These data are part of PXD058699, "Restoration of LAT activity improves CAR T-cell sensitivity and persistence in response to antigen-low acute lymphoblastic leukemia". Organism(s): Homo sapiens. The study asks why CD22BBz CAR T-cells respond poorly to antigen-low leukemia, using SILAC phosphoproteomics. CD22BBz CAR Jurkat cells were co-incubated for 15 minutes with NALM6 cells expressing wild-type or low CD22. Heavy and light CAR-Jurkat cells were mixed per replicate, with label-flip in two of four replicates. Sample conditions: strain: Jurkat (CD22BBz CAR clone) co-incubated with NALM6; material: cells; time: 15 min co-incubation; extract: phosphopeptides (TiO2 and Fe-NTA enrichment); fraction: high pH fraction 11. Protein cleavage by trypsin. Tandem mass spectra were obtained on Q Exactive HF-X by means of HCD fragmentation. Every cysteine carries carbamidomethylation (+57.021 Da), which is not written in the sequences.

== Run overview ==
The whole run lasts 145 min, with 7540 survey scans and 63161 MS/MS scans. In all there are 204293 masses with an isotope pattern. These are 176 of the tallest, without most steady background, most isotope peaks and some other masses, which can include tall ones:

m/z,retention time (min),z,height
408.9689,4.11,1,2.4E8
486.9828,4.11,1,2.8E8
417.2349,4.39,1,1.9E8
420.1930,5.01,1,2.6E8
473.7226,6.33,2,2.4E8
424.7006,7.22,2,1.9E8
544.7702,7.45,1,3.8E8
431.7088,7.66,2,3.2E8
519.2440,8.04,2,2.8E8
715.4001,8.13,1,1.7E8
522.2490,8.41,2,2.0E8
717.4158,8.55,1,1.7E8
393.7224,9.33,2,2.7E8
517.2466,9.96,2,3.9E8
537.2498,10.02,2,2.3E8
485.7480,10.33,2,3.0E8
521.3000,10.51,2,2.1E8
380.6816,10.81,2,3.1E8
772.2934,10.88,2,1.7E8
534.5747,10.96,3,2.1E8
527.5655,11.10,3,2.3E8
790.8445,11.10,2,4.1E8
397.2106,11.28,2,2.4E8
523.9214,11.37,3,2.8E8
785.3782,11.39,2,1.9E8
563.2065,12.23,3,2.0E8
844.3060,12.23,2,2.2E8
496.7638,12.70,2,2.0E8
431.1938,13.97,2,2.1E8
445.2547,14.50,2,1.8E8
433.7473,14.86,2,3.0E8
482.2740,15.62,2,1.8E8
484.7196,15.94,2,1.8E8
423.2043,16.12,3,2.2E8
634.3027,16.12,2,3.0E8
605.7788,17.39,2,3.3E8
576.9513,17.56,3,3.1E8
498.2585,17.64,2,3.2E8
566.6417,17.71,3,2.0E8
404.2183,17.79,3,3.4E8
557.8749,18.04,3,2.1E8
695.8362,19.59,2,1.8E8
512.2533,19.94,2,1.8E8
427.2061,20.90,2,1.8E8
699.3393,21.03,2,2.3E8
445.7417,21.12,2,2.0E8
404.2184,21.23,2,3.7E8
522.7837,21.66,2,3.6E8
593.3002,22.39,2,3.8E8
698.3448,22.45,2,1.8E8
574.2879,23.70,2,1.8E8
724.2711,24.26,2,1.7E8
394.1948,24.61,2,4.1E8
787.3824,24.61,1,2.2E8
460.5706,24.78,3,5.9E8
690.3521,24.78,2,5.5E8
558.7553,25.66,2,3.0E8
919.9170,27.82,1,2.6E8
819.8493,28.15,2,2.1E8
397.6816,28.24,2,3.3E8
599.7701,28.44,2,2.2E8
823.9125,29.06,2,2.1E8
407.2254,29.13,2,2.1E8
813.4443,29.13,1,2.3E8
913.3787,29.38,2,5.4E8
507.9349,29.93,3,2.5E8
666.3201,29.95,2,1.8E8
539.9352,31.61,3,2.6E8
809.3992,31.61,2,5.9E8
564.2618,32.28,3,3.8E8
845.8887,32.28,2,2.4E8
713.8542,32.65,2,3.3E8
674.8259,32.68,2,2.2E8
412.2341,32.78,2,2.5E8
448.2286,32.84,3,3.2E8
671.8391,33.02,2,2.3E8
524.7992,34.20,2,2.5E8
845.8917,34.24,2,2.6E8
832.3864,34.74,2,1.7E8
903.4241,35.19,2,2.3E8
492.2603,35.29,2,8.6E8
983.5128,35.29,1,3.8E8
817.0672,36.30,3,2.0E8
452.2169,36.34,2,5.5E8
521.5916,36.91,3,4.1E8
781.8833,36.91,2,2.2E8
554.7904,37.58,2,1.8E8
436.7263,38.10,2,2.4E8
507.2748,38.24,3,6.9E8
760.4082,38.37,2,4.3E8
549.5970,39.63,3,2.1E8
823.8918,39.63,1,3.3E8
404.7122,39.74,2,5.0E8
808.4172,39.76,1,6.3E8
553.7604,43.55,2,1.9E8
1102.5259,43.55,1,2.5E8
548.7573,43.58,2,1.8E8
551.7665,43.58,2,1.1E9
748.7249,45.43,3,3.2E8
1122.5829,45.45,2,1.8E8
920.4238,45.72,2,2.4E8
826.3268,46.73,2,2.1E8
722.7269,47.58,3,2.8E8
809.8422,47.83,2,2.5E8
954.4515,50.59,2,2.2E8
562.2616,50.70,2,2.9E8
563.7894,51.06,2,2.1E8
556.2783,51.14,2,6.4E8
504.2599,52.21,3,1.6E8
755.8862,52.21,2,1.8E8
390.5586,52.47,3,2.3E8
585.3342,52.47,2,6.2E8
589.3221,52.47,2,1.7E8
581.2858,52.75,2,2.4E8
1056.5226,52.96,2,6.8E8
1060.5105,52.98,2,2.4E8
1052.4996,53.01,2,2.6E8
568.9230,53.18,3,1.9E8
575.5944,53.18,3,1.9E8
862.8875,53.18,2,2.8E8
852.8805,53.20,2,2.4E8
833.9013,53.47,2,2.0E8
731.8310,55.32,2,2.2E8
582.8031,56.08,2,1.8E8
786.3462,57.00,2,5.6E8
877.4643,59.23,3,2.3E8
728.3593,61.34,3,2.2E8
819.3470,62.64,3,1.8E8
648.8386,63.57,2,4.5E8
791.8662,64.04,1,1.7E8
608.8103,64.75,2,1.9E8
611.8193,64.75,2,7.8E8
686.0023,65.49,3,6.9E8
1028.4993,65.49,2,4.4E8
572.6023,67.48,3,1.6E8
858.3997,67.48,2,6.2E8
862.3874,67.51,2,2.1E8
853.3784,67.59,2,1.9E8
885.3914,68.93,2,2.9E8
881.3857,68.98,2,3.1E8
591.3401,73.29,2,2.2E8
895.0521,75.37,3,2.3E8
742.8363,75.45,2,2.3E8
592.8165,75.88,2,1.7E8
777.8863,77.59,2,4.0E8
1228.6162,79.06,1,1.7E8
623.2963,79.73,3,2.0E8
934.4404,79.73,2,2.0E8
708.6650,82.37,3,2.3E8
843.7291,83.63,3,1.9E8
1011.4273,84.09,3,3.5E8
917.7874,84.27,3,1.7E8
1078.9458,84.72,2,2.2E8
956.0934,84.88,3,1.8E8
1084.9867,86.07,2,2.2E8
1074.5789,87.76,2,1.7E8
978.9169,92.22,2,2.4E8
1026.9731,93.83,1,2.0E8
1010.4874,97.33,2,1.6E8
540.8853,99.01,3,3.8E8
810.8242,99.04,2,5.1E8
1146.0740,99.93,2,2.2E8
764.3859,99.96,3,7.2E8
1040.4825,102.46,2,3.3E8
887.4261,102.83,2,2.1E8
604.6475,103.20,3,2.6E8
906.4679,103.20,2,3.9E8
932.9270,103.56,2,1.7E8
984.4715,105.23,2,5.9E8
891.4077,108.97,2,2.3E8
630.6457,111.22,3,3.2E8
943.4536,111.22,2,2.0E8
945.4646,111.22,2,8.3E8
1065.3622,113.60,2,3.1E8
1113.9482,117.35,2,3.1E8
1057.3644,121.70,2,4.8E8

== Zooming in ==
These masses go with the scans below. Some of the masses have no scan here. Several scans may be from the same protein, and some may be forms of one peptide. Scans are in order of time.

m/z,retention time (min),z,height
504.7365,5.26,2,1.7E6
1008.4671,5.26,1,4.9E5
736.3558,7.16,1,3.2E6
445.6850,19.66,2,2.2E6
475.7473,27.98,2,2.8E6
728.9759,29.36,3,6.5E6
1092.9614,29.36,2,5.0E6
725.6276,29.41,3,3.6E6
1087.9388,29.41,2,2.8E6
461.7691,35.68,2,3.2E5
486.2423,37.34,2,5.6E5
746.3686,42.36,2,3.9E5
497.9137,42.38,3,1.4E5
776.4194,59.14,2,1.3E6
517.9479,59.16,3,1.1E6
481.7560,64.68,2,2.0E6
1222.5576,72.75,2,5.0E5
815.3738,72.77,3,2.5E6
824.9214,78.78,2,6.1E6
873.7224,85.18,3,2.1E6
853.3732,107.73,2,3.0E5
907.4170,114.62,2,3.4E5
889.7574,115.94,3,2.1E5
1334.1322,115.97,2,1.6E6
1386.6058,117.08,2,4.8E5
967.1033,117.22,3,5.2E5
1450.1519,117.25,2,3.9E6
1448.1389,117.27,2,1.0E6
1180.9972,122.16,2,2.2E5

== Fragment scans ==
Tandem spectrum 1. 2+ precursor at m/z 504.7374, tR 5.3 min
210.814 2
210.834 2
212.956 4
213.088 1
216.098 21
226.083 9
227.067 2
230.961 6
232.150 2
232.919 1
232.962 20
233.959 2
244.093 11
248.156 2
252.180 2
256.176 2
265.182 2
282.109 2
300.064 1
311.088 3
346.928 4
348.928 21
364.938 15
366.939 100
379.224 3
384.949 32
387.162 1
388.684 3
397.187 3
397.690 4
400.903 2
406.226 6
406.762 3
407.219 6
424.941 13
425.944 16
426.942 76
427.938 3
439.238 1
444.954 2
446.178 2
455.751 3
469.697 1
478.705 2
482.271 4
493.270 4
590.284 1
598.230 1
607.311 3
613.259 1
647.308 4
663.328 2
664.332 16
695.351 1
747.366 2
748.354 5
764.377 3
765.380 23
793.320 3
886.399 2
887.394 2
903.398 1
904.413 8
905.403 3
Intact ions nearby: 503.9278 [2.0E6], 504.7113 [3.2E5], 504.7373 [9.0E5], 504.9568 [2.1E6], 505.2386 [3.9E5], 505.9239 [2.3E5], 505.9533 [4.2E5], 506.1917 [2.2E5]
Putative peptide: NETGNNNNK[Label:2H(4)]
Confidence: 99%
Source protein: CCR4-NOT transcription complex subunit 10 (CNOT10, Q9H9A5)
Annotation: {"216.098": "a2", "226.083": "b2-H2O", "227.067": "b2-NH3", "244.093": "b2", "248.156": "y2-NH3", "265.182": "y2", "379.224": "y3", "387.162": "TGNN internal", "493.270": "y4", "590.284": "y5-NH3", "607.311": "y5", "647.308": "y6-NH3", "664.332": "y6", "747.366": "y7-H2O", "748.354": "y7-NH3", "765.380": "y7"}

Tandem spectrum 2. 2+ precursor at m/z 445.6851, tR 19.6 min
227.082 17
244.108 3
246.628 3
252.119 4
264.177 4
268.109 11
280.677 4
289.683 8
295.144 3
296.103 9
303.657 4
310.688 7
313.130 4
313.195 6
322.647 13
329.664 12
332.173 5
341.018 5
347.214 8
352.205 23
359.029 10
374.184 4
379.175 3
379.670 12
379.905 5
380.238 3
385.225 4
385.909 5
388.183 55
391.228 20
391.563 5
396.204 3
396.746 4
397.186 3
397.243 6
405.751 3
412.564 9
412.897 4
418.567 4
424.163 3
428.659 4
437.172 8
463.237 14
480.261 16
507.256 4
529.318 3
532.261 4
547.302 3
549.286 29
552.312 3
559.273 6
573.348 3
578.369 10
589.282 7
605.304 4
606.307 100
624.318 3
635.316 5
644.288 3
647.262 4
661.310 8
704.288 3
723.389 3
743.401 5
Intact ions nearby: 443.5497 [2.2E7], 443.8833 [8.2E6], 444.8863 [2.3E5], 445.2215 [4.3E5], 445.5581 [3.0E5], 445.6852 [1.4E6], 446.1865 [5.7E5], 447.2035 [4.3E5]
Putative peptide: WGS[Phospho]QGNR[Label:13C(6)]
Confidence: 99%
Source protein: Differentially expressed in FDCP 6 homolog (DEF6, Q9H4E7)
Annotation: {"244.108": "b2", "303.657": "y6-H3PO4++", "313.130": "b3-H3PO4", "352.205": "y3", "437.172": "parent-NH3++", "463.237": "y4-NH3", "480.261": "y4", "549.286": "y5-H3PO4", "606.307": "y6-H3PO4", "647.262": "y5", "704.288": "y6"}

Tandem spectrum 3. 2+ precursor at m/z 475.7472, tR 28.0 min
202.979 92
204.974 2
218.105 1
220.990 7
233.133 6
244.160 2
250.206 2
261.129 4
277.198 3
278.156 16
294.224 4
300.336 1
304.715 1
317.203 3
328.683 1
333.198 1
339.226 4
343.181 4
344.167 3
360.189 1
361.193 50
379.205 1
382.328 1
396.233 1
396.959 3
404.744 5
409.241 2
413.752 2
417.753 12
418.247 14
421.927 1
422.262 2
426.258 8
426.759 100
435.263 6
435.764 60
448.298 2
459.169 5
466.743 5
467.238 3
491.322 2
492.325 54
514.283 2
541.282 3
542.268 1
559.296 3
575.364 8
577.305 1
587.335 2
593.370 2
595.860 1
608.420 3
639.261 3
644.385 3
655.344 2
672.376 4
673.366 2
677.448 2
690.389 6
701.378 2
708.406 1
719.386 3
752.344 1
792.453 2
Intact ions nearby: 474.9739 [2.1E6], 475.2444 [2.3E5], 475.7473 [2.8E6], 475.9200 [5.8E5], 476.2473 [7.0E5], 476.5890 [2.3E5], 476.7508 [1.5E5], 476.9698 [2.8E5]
Putative peptide: R[Label:13C(6)]DT[Phospho]PTLR[Label:13C(6)]
Confidence: 99%
Source protein: Serine/threonine-protein kinase ICK (CILK1, Q9UPZ9)
Annotation: {"261.129": "b2-NH3", "277.198": "y2-NH3", "278.156": "b2", "294.224": "y2", "361.193": "b3-H3PO4", "426.759": "parent-H3PO4++", "459.169": "b3", "466.743": "parent-H2O++", "467.238": "parent-NH3++", "492.325": "y4", "559.296": "b5-H3PO4", "575.364": "y5-H3PO4", "639.261": "b5-H2O", "672.376": "b6-H3PO4", "690.389": "y6-H3PO4", "752.344": "b6-H2O"}

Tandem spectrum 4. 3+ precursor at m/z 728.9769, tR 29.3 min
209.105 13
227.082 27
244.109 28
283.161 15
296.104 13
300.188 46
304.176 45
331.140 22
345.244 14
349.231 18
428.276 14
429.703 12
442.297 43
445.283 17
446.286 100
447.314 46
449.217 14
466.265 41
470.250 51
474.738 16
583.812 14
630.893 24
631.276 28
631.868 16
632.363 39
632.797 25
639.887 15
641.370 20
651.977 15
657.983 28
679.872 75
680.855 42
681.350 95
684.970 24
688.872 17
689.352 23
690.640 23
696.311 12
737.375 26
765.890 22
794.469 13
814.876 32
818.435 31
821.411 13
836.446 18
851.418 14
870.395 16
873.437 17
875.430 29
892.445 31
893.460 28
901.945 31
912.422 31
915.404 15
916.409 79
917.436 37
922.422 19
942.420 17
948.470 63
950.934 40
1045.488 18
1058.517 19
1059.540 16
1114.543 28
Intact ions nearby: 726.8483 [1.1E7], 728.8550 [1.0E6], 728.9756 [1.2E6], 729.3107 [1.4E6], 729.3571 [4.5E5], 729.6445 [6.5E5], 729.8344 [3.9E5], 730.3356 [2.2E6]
Putative peptide: WGSQGNR[Label:13C(6)]T[Phospho]PS[Phospho]PNSNEQQK[Label:2H(4)]
Confidence: 85%
Not ruled out: another sequence or form (15%)
Source protein: Differentially expressed in FDCP 6 homolog (DEF6, Q9H4E7)
Annotation: {"244.109": "b2", "331.140": "b3", "474.738": "y8++", "696.311": "parent-H3PO4+++", "737.375": "y6", "814.876": "y14-H3PO4++", "851.418": "y7", "875.430": "b8-H3PO4", "922.422": "y16-H3PO4++", "948.470": "y8", "950.934": "y17-H3PO4++", "1114.543": "y10-H3PO4"}

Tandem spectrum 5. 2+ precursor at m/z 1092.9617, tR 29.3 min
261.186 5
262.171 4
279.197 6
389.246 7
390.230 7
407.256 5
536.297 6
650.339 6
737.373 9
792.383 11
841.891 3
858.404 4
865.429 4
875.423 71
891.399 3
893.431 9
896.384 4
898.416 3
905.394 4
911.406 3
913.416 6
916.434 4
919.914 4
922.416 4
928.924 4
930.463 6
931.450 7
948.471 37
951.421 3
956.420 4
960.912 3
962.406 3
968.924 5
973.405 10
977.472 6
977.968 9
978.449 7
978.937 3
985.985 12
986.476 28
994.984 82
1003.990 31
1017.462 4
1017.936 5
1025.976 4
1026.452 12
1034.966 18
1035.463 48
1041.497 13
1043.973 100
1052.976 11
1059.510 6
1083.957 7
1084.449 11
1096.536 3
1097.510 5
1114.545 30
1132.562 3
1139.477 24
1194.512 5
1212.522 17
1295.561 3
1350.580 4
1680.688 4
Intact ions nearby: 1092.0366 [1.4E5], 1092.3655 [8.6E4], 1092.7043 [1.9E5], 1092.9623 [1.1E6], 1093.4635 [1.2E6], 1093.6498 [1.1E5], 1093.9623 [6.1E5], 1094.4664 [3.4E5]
Putative peptide: WGSQGNR[Label:13C(6)]T[Phospho]PS[Phospho]PNSNEQQK[Label:2H(4)]
Confidence: 95%
Source protein: Differentially expressed in FDCP 6 homolog (DEF6, Q9H4E7)
Annotation: {"261.186": "y2-H2O", "262.171": "y2-NH3", "279.197": "y2", "389.246": "y3-H2O", "390.230": "y3-NH3", "407.256": "y3", "536.297": "y4", "650.339": "y5", "737.373": "y6", "792.383": "b7", "875.423": "b8-H3PO4", "922.416": "y16-H3PO4++", "930.463": "y8-H2O", "931.450": "y8-NH3", "948.471": "y8", "962.406": "y16-H2O++", "973.405": "b8", "1043.973": "parent-H3PO4++", "1083.957": "parent-H2O++", "1084.449": "parent-NH3++", "1114.545": "y10-H3PO4", "1139.477": "b10-H3PO4", "1194.512": "y10-H2O", "1212.522": "y10", "1295.561": "y11-H3PO4", "1350.580": "b12-H3PO4", "1680.688": "b15-H3PO4"}

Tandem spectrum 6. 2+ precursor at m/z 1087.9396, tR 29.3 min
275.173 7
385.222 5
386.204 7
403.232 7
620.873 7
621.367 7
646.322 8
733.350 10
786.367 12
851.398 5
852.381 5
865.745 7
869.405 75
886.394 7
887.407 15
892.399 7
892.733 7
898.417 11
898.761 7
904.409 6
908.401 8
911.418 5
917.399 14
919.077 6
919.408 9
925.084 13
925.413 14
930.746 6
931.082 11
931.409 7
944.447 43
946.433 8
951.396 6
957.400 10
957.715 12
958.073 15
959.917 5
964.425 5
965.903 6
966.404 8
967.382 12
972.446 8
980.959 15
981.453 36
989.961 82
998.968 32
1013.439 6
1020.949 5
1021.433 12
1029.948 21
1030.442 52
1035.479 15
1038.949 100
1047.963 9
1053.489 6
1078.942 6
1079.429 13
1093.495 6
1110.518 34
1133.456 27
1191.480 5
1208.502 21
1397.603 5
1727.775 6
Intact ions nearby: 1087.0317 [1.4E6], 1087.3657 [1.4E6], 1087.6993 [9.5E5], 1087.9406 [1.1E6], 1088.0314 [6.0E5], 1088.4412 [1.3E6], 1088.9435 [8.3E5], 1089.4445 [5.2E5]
Putative peptide: WGSQGNRT[Phospho]PS[Phospho]PNSNEQQK
Confidence: 98%
Source protein: Differentially expressed in FDCP 6 homolog (DEF6, Q9H4E7)
Annotation: {"275.173": "y2", "385.222": "y3-H2O", "386.204": "y3-NH3", "403.232": "y3", "646.322": "y5", "733.350": "y6", "786.367": "b7", "869.405": "b8-H3PO4", "917.399": "y16-H3PO4++", "944.447": "y8", "965.903": "b17-H3PO4++", "966.404": "b17-H3PO4++ M+1", "967.382": "b8", "1038.949": "parent-H3PO4++", "1078.942": "parent-H2O++", "1079.429": "parent-NH3++", "1110.518": "y10-H3PO4", "1133.456": "b10-H3PO4", "1191.480": "y10-NH3", "1208.502": "y10"}

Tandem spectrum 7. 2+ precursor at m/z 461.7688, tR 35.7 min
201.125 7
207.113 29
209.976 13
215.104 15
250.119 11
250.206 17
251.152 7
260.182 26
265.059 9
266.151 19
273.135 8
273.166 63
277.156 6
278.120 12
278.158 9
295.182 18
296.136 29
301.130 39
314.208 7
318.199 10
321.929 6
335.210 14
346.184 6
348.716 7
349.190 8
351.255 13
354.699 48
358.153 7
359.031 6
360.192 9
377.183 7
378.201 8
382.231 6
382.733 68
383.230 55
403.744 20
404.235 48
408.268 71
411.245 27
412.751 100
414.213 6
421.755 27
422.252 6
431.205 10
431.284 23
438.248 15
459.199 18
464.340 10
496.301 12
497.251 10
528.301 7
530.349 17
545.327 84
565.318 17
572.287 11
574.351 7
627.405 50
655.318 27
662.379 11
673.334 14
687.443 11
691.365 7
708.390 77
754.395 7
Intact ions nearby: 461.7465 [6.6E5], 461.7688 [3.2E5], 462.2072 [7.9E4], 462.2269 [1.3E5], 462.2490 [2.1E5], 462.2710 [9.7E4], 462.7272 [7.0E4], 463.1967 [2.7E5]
Putative peptide: TGHYLTVK[Label:2H(4)]
Confidence: 99%
Source protein: ATP-dependent RNA helicase DHX15 (DHX15, O43143)
Annotation: {"250.206": "y2", "278.120": "b3-H2O", "296.136": "b3", "314.208": "y5++", "351.255": "y3", "358.153": "GHY internal", "360.192": "YLT-H2O internal", "378.201": "YLT internal", "382.733": "y6++", "411.245": "y7++", "414.213": "HYL internal", "431.205": "a4", "459.199": "b4", "464.340": "y4", "572.287": "b5", "627.405": "y5", "655.318": "b6-H2O", "673.334": "b6", "754.395": "b7-H2O"}

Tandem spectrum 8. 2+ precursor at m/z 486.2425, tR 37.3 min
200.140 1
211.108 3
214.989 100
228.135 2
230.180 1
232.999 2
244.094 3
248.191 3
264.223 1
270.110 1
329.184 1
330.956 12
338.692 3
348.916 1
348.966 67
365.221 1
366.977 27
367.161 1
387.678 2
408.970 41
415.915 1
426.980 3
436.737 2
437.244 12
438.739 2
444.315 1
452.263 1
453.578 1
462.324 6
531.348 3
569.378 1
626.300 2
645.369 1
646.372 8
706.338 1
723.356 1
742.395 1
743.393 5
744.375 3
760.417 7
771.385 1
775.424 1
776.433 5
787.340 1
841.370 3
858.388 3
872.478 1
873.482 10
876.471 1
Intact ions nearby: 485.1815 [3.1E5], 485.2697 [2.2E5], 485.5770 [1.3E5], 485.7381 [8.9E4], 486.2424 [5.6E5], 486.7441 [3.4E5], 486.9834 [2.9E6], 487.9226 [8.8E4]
Putative peptide: LNDS[Phospho]PTLK[Label:2H(4)]
Confidence: 90%
Source protein: Histone-lysine N-methyltransferase SETD2 (SETD2, Q9BYW2)
Annotation: {"200.140": "a2", "211.108": "b2-NH3", "228.135": "b2", "264.223": "y2", "437.244": "parent-H3PO4++", "444.315": "y4-H2O", "462.324": "y4", "531.348": "y5-H3PO4", "646.372": "y6-H3PO4", "723.356": "b7-H3PO4", "760.417": "y7-H3PO4", "841.370": "y7-NH3", "858.388": "y7"}

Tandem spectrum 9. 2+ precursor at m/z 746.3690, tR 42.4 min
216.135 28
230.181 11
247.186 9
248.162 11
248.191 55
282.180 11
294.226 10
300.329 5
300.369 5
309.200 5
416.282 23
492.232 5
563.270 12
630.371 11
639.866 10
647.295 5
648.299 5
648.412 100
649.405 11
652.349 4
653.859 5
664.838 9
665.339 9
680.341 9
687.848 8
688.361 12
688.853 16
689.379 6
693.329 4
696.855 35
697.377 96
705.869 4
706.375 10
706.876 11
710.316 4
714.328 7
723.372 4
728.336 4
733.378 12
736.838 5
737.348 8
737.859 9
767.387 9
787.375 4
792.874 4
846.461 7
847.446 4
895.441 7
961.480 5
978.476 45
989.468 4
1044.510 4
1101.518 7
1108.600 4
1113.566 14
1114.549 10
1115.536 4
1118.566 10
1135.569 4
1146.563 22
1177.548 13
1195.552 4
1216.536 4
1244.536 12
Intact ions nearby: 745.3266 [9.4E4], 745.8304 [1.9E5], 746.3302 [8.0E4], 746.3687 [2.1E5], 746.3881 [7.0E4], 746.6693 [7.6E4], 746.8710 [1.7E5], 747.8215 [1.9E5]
Putative peptide: DAVGFR[Label:13C(6)]DQT[Phospho]PAPK[Label:2H(4)]
Confidence: 99%
Source protein: Histone-lysine N-methyltransferase SETD2 (SETD2, Q9BYW2)
Annotation: {"230.181": "y2-H2O", "248.191": "y2", "416.282": "y4", "639.866": "y12-H3PO4++", "652.349": "b6", "680.341": "y12-NH3++", "688.853": "y12++", "697.377": "parent-H3PO4++", "737.348": "parent-H2O++", "737.859": "parent-NH3++", "767.387": "b7", "895.441": "b8", "978.476": "b9-H3PO4", "1108.600": "y10-H3PO4", "1146.563": "b11-H3PO4", "1244.536": "b11"}

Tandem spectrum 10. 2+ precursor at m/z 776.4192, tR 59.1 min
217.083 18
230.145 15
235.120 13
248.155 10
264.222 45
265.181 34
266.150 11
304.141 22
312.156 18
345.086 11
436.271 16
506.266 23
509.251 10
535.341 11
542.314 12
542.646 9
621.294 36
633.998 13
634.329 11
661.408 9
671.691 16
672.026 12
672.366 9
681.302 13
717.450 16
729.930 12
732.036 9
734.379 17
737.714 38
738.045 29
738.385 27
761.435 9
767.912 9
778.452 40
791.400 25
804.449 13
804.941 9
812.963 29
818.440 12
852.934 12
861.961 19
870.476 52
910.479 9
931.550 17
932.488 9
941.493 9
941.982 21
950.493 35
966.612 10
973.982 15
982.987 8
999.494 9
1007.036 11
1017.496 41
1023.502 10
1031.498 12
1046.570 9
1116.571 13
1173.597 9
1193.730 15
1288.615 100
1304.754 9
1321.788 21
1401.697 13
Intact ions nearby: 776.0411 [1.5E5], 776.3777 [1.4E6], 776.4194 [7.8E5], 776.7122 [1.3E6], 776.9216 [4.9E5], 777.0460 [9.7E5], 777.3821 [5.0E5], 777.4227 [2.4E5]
Putative peptide: R[Label:13C(6)]EVDDLGPEVGDIK[Label:2H(4)]
Confidence: 99%
Source protein: ATP-dependent RNA helicase DHX15 (DHX15, O43143)
Annotation: {"264.222": "y2", "436.271": "y4", "506.266": "b4", "509.251": "b9++", "535.341": "y5", "621.294": "b5", "734.379": "b6", "761.435": "y7", "791.400": "b7", "999.494": "b9-H2O", "1017.496": "b9", "1046.570": "y10", "1116.571": "b10", "1173.597": "b11", "1288.615": "b12", "1401.697": "b13"}

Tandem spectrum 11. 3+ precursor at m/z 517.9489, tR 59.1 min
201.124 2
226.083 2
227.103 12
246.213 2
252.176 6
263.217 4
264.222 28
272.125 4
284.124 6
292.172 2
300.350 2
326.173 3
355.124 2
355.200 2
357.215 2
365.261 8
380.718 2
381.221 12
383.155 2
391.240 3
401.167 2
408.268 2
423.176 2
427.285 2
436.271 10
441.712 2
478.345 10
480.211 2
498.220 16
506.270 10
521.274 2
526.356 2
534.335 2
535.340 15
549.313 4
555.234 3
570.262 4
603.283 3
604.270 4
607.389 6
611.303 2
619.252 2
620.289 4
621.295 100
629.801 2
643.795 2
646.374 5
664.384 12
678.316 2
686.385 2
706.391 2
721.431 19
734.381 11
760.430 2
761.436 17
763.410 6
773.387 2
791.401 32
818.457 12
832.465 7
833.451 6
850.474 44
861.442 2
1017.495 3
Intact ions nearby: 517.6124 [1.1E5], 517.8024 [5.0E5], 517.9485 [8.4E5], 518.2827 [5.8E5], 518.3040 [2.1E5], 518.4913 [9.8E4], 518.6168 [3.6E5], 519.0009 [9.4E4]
Same neutral mass as scan 10, at another charge and at about the same time. Shared peaks include scan 10's b5, b6, b7, b9, y2, y4, y5 and y7.
Putative peptide: R[Label:13C(6)]EVDDLGPEVGDIK[Label:2H(4)]
Confidence: 99%
Source protein: ATP-dependent RNA helicase DHX15 (DHX15, O43143)
Annotation: {"227.103": "PE internal", "246.213": "y2-H2O", "264.222": "y2", "272.125": "VGD internal", "284.124": "GPE internal", "292.172": "b2", "326.173": "PEV internal", "381.221": "y7++", "391.240": "b3", "401.167": "DDLG internal", "436.271": "y4", "498.220": "PEVGD internal", "506.270": "b4", "535.340": "y5", "603.283": "b5-H2O", "604.270": "b5-NH3", "611.303": "PEVGDI internal", "621.295": "b5", "646.374": "y6-H2O", "664.384": "y6", "734.381": "b6", "761.436": "y7", "763.410": "a7", "773.387": "b7-H2O", "791.401": "b7", "818.457": "y8", "1017.495": "b9"}

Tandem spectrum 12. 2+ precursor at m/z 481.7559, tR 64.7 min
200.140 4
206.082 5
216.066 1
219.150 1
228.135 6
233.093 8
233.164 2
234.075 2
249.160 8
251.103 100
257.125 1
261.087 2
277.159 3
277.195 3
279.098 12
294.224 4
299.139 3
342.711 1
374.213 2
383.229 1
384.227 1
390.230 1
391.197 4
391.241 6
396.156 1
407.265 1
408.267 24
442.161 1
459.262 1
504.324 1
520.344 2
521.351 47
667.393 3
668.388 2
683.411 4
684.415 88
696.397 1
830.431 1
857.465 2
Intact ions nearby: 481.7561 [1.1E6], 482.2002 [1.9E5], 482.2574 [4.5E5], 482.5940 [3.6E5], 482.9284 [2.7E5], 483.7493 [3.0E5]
Putative peptide: DYYINIR[Label:13C(6)]
Confidence: 98%
Source protein: ATP-dependent RNA helicase DHX15 (DHX15, O43143)
Annotation: {"200.140": "IN-CO internal", "228.135": "IN internal", "251.103": "a2", "261.087": "b2-H2O", "277.195": "y2-NH3", "279.098": "b2", "294.224": "y2", "342.711": "y5++", "391.197": "YIN internal", "391.241": "y3-NH3", "408.267": "y3", "442.161": "b3", "504.324": "y4-NH3", "521.351": "y4", "667.393": "y5-NH3", "684.415": "y5"}

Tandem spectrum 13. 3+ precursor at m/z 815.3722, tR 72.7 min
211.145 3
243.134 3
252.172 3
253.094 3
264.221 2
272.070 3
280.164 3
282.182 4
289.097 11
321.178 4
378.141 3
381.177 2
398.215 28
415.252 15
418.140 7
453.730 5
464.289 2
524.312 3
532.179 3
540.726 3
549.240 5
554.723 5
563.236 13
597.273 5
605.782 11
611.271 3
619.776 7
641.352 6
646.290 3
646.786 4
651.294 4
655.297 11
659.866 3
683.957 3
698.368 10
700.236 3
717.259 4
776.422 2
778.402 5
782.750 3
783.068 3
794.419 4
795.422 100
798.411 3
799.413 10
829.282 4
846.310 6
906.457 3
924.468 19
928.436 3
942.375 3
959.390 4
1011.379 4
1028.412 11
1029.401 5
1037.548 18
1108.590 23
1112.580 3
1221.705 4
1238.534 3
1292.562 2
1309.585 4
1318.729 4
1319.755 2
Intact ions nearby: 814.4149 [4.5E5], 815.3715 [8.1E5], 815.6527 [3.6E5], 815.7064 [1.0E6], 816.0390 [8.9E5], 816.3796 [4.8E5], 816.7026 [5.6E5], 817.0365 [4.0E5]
Putative peptide: CQENGQELS[Phospho]PIALEPGPEPHR[Label:13C(6)]
Confidence: 99%
Source protein: Isoform 2 of Ubiquitin carboxyl-terminal hydrolase 19 (USP19, O94966-2)
Annotation: {"211.145": "PI internal", "243.134": "EL internal", "272.070": "b2-NH3", "282.182": "PIA internal", "289.097": "b2", "321.178": "y5++", "378.141": "LS[Phospho]P internal", "381.177": "EPGP internal", "398.215": "y7++", "415.252": "y3", "418.140": "b3", "453.730": "y8-H2O++", "524.312": "PIALE internal", "532.179": "b4", "641.352": "y5", "659.866": "y12++", "698.368": "y6", "700.236": "b6-NH3", "717.259": "b6", "778.402": "y7-NH3", "795.422": "y7", "829.282": "b7-NH3", "846.310": "b7", "906.457": "y8-H2O", "924.468": "y8", "959.390": "b8", "1028.412": "b9-H3PO4", "1037.548": "y9", "1108.590": "y10", "1309.585": "b12-H3PO4", "1318.729": "y12"}

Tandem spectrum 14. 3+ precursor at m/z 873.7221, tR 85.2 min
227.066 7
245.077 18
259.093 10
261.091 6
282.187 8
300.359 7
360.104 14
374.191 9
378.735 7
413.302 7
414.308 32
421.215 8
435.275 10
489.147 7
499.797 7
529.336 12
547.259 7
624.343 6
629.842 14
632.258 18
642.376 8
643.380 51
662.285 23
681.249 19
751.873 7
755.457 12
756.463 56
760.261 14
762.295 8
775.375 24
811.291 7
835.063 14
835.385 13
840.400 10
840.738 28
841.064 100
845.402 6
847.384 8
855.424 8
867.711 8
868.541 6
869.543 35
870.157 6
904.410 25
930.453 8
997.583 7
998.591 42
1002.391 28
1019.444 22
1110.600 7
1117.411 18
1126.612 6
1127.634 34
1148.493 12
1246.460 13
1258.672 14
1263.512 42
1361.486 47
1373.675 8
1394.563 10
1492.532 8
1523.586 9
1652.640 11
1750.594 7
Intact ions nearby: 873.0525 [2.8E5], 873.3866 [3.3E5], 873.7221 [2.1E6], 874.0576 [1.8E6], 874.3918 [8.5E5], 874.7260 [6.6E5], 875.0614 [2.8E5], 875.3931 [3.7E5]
Putative peptide: unassigned

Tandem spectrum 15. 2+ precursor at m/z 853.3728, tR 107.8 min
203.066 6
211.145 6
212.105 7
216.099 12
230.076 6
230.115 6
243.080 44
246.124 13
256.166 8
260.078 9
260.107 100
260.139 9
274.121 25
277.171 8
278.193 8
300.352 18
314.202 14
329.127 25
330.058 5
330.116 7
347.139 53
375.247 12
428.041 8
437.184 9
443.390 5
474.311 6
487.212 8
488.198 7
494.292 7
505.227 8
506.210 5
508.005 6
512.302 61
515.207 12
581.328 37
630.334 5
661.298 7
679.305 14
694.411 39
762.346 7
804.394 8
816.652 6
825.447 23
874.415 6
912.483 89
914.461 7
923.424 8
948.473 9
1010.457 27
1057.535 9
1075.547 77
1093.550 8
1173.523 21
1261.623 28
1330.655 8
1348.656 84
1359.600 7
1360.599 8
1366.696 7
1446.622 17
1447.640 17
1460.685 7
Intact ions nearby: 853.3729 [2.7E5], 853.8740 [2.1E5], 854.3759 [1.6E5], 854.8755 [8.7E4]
Putative peptide: MQSWYSMLS[Phospho]PTYK[Label:2H(4)]
Confidence: 99%
Source protein: Protein Aster-A (GRAMD1A, Q96CP6)
Annotation: {"216.099": "QS internal", "243.080": "b2-NH3", "246.124": "SW-CO internal", "260.107": "b2", "274.121": "SW internal", "314.202": "y2", "329.127": "b3-H2O", "330.116": "b3-NH3", "347.139": "b3", "437.184": "SWY internal", "494.292": "y4-H2O", "512.302": "y4", "515.207": "b4-H2O", "581.328": "y5-H3PO4", "679.305": "y5", "694.411": "y6-H3PO4", "825.447": "y7-H3PO4", "912.483": "y8-H3PO4", "923.424": "y7", "1010.457": "y8", "1075.547": "y9-H3PO4", "1173.523": "y9", "1261.623": "y10-H3PO4", "1348.656": "y11-H3PO4", "1359.600": "y10", "1360.599": "y10 M+1", "1446.622": "y11"}

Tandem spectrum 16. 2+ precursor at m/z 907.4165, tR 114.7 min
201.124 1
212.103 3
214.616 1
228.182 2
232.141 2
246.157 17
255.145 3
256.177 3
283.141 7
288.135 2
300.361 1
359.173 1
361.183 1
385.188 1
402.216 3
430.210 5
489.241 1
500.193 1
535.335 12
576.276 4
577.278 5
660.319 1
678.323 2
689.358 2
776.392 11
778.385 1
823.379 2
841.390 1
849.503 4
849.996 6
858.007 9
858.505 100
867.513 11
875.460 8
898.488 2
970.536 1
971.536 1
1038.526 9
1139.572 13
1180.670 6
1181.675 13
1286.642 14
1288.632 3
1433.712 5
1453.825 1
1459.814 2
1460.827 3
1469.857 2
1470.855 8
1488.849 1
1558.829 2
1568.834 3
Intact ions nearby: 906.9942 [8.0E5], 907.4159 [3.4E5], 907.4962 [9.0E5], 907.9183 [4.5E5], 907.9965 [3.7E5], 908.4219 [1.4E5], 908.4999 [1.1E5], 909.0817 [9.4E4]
Putative peptide: AAS[Phospho]AFFTYVSLSQEGR
Confidence: 99%
Source protein: Cytosolic acyl coenzyme A thioester hydrolase (ACOT7, O00154)
Annotation: {"212.103": "b3-H3PO4", "232.141": "y2", "283.141": "b4-H3PO4", "361.183": "y3", "430.210": "b5-H3PO4", "489.241": "y4", "576.276": "y5", "577.278": "b6-H3PO4", "678.323": "b7-H3PO4", "689.358": "y6", "776.392": "y7", "841.390": "b8-H3PO4", "875.460": "y8", "1038.526": "y9", "1139.572": "y10", "1286.642": "y11", "1433.712": "y12"}

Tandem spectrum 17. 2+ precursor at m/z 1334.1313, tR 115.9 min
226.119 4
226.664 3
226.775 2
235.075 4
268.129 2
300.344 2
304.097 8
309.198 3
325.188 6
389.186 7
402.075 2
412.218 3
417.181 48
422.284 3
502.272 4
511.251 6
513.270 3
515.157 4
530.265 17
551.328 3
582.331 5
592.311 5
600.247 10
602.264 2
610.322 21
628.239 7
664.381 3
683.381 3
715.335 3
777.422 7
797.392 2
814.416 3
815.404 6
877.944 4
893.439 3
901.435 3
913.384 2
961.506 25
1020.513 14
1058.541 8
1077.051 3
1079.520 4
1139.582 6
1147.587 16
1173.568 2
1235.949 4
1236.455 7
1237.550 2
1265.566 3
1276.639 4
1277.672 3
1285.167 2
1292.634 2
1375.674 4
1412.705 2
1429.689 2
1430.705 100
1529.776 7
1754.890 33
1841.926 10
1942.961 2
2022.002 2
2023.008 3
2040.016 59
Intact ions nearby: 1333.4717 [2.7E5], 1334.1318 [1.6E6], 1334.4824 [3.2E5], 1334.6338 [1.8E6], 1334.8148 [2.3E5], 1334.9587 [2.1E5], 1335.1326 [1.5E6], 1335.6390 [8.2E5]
Putative peptide: SM[Oxidation]S[Phospho]LIPTSPQVPGEWPSPEELGAR[Label:13C(6)]
Confidence: 90%
Not ruled out: S[Phospho]M[Oxidation]SLIPTSPQVPGEWPSPEELGAR[Label:13C(6)] (10%)
Positional isomers that this scan does not fully resolve.
Source protein: Protein Smaug homolog 2 (SAMD4B, Q5PRF9)
Annotation (top candidate): {"226.119": "PQ internal", "235.075": "b2", "304.097": "b3-H3PO4", "309.198": "y3", "325.188": "PQV internal", "402.075": "b3", "412.218": "SPQV internal", "417.181": "b4-H3PO4", "422.284": "y4", "511.251": "PTSPQ internal", "515.157": "b4", "530.265": "b5-H3PO4", "551.328": "y5", "600.247": "a5", "610.322": "PTSPQV internal", "628.239": "b5", "777.422": "y7", "815.404": "b8-H3PO4", "877.944": "y16++", "913.384": "b8", "961.506": "y9", "1020.513": "y19++", "1077.051": "y20++", "1139.582": "b11-H3PO4", "1147.587": "y10", "1237.550": "b11", "1276.639": "y11", "1412.705": "y13-H2O", "1430.705": "y13", "1529.776": "y14", "1754.890": "y16", "1841.926": "y17", "1942.961": "y18", "2022.002": "y19-H2O", "2023.008": "y19-NH3", "2040.016": "y19"}

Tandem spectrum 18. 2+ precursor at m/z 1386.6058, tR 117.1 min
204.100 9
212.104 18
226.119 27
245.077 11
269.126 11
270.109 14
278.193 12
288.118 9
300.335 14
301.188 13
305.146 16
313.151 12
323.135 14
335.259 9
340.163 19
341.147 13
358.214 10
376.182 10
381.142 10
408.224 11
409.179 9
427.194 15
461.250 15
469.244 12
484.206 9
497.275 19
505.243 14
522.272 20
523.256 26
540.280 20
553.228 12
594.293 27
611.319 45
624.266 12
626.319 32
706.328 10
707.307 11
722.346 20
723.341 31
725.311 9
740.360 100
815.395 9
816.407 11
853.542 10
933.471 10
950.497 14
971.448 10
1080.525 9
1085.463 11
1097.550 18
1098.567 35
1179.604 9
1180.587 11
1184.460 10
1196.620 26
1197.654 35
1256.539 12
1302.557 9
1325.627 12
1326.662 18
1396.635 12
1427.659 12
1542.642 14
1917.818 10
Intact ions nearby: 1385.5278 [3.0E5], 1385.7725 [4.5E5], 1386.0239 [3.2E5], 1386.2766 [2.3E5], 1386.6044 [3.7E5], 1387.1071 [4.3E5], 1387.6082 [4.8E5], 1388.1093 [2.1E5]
Putative peptide: NPGASLAEPLFVENDSSS[Phospho]SGLEDATAN
Confidence: 25%
Not ruled out: NPGASLAEPLFVENDSS[Phospho]SSGLEDATAN (25%); NPGASLAEPLFVENDSSSS[Phospho]GLEDATAN (25%); NPGASLAEPLFVENDS[Phospho]SSSGLEDATAN (20%)
Positional isomers that this scan does not fully resolve.
Source protein: Isoform D of Kinesin light chain 1 (KLC1, Q07866-10)
Annotation (top candidate): {"204.100": "y2", "212.104": "b2", "226.119": "PGA internal", "245.077": "ED internal", "269.126": "b3", "288.118": "y3-NH3", "305.146": "y3", "313.151": "PGAS internal", "323.135": "b4-NH3", "340.163": "b4", "358.214": "PLF internal", "376.182": "y4", "409.179": "b5-H2O", "427.194": "b5", "497.275": "PGASLA internal", "522.272": "b6-H2O", "523.256": "b6-NH3", "540.280": "b6", "594.293": "b7-NH3", "611.319": "b7", "722.346": "b8-H2O", "723.341": "b8-NH3", "740.360": "b8", "933.471": "b10-NH3", "950.497": "b10", "1179.604": "b12-NH3"}

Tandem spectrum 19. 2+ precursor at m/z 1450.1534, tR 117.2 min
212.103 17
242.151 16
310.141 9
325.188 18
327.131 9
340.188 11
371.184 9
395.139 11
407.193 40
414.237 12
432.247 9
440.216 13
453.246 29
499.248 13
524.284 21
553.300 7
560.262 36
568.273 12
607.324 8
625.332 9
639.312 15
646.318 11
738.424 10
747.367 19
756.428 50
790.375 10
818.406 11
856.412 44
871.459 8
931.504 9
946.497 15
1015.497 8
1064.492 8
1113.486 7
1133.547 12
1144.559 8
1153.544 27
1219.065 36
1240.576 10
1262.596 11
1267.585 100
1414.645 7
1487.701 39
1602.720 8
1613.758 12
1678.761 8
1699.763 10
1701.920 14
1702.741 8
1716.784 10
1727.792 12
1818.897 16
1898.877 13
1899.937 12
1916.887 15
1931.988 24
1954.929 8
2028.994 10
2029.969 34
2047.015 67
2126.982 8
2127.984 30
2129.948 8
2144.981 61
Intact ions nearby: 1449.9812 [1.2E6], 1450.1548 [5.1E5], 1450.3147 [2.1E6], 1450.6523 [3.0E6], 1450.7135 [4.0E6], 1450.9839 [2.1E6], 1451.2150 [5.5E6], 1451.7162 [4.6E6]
Putative peptide: SFCPIELNINGS[Phospho]PGAESDLATFCTSK[Label:2H(4)]
Confidence: 90%
Source protein: Histone-lysine N-methyltransferase SETD2 (SETD2, Q9BYW2)
Annotation: {"395.139": "b3", "499.248": "y4", "646.318": "y5", "747.367": "y6", "818.406": "y7", "1133.547": "y10", "1262.596": "y11", "1487.701": "y14", "1613.758": "y16-H3PO4", "1727.792": "y17-H3PO4", "1954.929": "y19-H3PO4"}

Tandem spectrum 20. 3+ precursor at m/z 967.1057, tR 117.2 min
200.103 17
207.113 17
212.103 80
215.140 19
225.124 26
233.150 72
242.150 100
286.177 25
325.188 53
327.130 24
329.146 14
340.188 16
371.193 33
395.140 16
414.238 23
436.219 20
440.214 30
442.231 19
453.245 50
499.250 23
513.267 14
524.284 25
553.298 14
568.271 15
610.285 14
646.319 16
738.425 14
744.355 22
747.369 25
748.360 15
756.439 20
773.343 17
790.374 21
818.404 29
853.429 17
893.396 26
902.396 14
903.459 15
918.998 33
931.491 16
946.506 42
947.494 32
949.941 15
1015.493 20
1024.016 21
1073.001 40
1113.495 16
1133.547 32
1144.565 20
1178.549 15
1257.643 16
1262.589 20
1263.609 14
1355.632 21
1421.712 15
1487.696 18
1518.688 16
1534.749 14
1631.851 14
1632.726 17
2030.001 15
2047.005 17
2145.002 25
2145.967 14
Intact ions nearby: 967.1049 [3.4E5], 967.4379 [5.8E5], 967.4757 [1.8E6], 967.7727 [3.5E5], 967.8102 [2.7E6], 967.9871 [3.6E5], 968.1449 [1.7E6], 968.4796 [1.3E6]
The same neutral mass as scan 19, at another charge and at about the same time. Shared peaks include that scan's b3, y4, y5, y6, y7, y10, y11 and y14.
Putative peptide: SFCPIELNINGS[Phospho]PGAESDLATFCTSK[Label:2H(4)]
Confidence: 85%
Not ruled out: S[Phospho]FCPIELNINGSPGAESDLATFCTSK[Label:2H(4)] (5%)
Positional isomers that this scan does not fully resolve.
Source protein: Histone-lysine N-methyltransferase SETD2 (SETD2, Q9BYW2)
Annotation (top candidate): {"207.113": "a2", "395.140": "b3", "499.250": "y4", "646.319": "y5", "744.355": "y14++", "747.369": "y6", "818.404": "y7", "931.491": "y8", "1133.547": "y10", "1262.589": "y11", "1487.696": "y14"}

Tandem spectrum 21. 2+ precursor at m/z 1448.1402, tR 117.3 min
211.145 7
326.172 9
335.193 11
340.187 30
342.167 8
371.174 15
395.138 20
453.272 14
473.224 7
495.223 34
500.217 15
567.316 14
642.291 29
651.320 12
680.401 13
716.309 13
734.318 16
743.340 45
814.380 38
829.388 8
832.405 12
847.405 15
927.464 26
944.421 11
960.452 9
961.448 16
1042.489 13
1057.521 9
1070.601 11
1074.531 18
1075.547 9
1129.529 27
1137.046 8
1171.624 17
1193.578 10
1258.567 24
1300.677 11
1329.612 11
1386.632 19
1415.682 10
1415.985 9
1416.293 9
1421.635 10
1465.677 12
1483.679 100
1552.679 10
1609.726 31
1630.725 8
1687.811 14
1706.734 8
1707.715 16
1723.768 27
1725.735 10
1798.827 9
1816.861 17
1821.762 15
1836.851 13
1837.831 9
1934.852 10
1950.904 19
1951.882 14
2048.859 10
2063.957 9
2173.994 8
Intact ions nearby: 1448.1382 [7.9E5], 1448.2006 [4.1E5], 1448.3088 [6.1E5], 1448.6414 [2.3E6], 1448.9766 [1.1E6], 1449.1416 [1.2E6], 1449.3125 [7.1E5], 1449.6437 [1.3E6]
Relative to scan 19, the neutral mass is about 4.03 Da lighter. Recurring here: scan 19's b3. Moved by the same mass: scan 19's y4 to 495.223, y5 to 642.291, y6 to 743.340, y7 to 814.380, y10 to 1129.529.
Putative peptide: SFCPIELNINGS[Phospho]PGAESDLATFCTSK
Confidence: 99%
Source protein: Histone-lysine N-methyltransferase SETD2 (SETD2, Q9BYW2)
Annotation: {"211.145": "PI internal", "335.193": "y3", "340.187": "PIE internal", "371.174": "CPI internal", "395.138": "b3", "453.272": "PIEL internal", "495.223": "y4", "500.217": "CPIE internal", "567.316": "PIELN internal", "642.291": "y5", "680.401": "PIELNI internal", "716.309": "b6-H2O", "734.318": "b6", "743.340": "y6", "814.380": "y7", "829.388": "b7-H2O", "847.405": "b7", "927.464": "y8", "944.421": "b8-NH3", "961.448": "b8", "1042.489": "y9", "1057.521": "b9-NH3", "1074.531": "b9", "1129.529": "y10", "1258.567": "y11", "1329.612": "y12", "1386.632": "y13", "1465.677": "y14-H2O", "1483.679": "y14", "1552.679": "y15-H3PO4", "1609.726": "y16-H3PO4", "1707.715": "y16", "1723.768": "y17-H3PO4", "1821.762": "y17", "1836.851": "y18-H3PO4", "1934.852": "y18", "1950.904": "y19-H3PO4", "2048.859": "y19", "2063.957": "y20-H3PO4"}

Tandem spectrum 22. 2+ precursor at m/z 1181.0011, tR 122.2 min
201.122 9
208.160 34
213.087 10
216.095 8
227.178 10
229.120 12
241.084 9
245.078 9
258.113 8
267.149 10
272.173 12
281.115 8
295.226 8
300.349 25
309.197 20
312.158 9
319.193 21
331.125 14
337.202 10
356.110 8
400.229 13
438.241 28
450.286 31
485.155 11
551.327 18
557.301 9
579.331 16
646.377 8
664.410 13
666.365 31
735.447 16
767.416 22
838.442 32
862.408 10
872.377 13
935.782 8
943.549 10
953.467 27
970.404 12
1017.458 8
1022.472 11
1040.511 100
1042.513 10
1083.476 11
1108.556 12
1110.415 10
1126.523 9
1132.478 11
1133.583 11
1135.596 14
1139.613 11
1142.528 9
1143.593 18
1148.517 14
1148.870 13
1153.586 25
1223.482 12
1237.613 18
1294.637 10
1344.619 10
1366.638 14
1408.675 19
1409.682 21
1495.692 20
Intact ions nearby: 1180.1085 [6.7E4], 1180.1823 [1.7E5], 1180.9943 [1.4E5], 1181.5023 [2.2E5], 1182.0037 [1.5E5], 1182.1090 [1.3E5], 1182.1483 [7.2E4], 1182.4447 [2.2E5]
Putative peptide: IISENS[Phospho]MDS[Phospho]AISDATSELEGK[Label:2H(4)]
Confidence: 65%
Not ruled out: IIS[Phospho]ENSMDS[Phospho]AISDATSELEGK[Label:2H(4)] (20%); another sequence or form (15%)
Positional isomers that this scan does not fully resolve.
Source protein: Histone-lysine N-methyltransferase SETD2 (SETD2, Q9BYW2)
Annotation (top candidate): {"201.122": "IS internal", "208.160": "y2", "227.178": "b2", "319.193": "y3-H2O", "331.125": "SEN internal", "337.202": "y3", "450.286": "y4", "557.301": "b5", "579.331": "y5", "666.365": "y6", "767.416": "y7", "838.442": "y8", "872.377": "b8-H3PO4", "953.467": "y9", "1040.511": "y10", "1110.415": "b10-H3PO4", "1135.596": "y11-H2O", "1153.586": "y11", "1223.482": "b11-H3PO4", "1408.675": "y14-H3PO4", "1409.682": "y14-H3PO4 M+1"}

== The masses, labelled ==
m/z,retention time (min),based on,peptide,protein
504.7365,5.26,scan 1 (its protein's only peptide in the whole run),NETGNNNNK[Label:2H(4)],CNOT10 (rests on one peptide)
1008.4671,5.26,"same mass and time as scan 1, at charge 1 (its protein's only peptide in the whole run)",NETGNNNNK[Label:2H(4)],CNOT10 (rests on one peptide)
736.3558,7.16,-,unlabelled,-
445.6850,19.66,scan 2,WGS[Phospho]QGNR[Label:13C(6)],DEF6
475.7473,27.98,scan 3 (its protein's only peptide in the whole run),R[Label:13C(6)]DT[Phospho]PTLR[Label:13C(6)],CILK1 (rests on one peptide)
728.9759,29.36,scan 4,WGSQGNR[Label:13C(6)]T[Phospho]PS[Phospho]PNSNEQQK[Label:2H(4)],DEF6
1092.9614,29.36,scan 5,WGSQGNR[Label:13C(6)]T[Phospho]PS[Phospho]PNSNEQQK[Label:2H(4)],DEF6
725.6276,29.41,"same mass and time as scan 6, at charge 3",WGSQGNRT[Phospho]PS[Phospho]PNSNEQQK,DEF6
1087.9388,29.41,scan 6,WGSQGNRT[Phospho]PS[Phospho]PNSNEQQK,DEF6
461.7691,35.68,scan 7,TGHYLTVK[Label:2H(4)],DHX15
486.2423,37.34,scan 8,LNDS[Phospho]PTLK[Label:2H(4)],SETD2
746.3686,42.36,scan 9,DAVGFR[Label:13C(6)]DQT[Phospho]PAPK[Label:2H(4)],SETD2
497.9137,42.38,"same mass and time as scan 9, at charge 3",DAVGFR[Label:13C(6)]DQT[Phospho]PAPK[Label:2H(4)],SETD2
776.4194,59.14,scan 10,R[Label:13C(6)]EVDDLGPEVGDIK[Label:2H(4)],DHX15
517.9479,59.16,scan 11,R[Label:13C(6)]EVDDLGPEVGDIK[Label:2H(4)],DHX15
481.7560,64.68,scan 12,DYYINIR[Label:13C(6)],DHX15
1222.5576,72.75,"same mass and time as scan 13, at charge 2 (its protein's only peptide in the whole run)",CQENGQELS[Phospho]PIALEPGPEPHR[Label:13C(6)],USP19 (rests on one peptide)
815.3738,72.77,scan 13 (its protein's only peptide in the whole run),CQENGQELS[Phospho]PIALEPGPEPHR[Label:13C(6)],USP19 (rests on one peptide)
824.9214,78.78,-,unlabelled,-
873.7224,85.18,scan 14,unlabelled,-
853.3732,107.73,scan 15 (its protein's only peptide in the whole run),MQSWYSMLS[Phospho]PTYK[Label:2H(4)],GRAMD1A (rests on one peptide)
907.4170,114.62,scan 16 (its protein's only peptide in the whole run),AAS[Phospho]AFFTYVSLSQEGR,ACOT7 (rests on one peptide)
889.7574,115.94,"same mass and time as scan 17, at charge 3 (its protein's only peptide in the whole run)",SM[Oxidation]S[Phospho]LIPTSPQVPGEWPSPEELGAR[Label:13C(6)] (site uncertain),SAMD4B (rests on one peptide)
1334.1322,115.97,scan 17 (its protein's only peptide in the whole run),SM[Oxidation]S[Phospho]LIPTSPQVPGEWPSPEELGAR[Label:13C(6)] (site uncertain),SAMD4B (rests on one peptide)
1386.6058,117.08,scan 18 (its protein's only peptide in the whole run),NPGASLAEPLFVENDSSS[Phospho]SGLEDATAN (site uncertain),KLC1 (rests on one peptide)
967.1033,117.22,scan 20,SFCPIELNINGS[Phospho]PGAESDLATFCTSK[Label:2H(4)] (site uncertain),SETD2
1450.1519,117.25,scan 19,SFCPIELNINGS[Phospho]PGAESDLATFCTSK[Label:2H(4)],SETD2
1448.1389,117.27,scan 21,SFCPIELNINGS[Phospho]PGAESDLATFCTSK,SETD2
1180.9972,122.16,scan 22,IISENS[Phospho]MDS[Phospho]AISDATSELEGK[Label:2H(4)] (site uncertain),SETD2

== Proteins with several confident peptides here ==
- Scans 2, 4, 5 and 6: 2 peptides of Differentially expressed in FDCP 6 homolog (DEF6, Q9H4E7). These scans cover residues 588-605 of its 631 residues.
- Scans 7, 10, 11 and 12: 3 peptides of ATP-dependent RNA helicase DHX15 (DHX15, O43143). These scans cover residues 371-384, 684-690 and 707-714 of its 795 residues.
- Scans 8, 9, 19, 20, 21 and 22: 4 peptides of Histone-lysine N-methyltransferase SETD2 (SETD2, Q9BYW2). These scans cover residues 621-628, 665-690, 1883-1903 and 2043-2055 of its 2564 residues.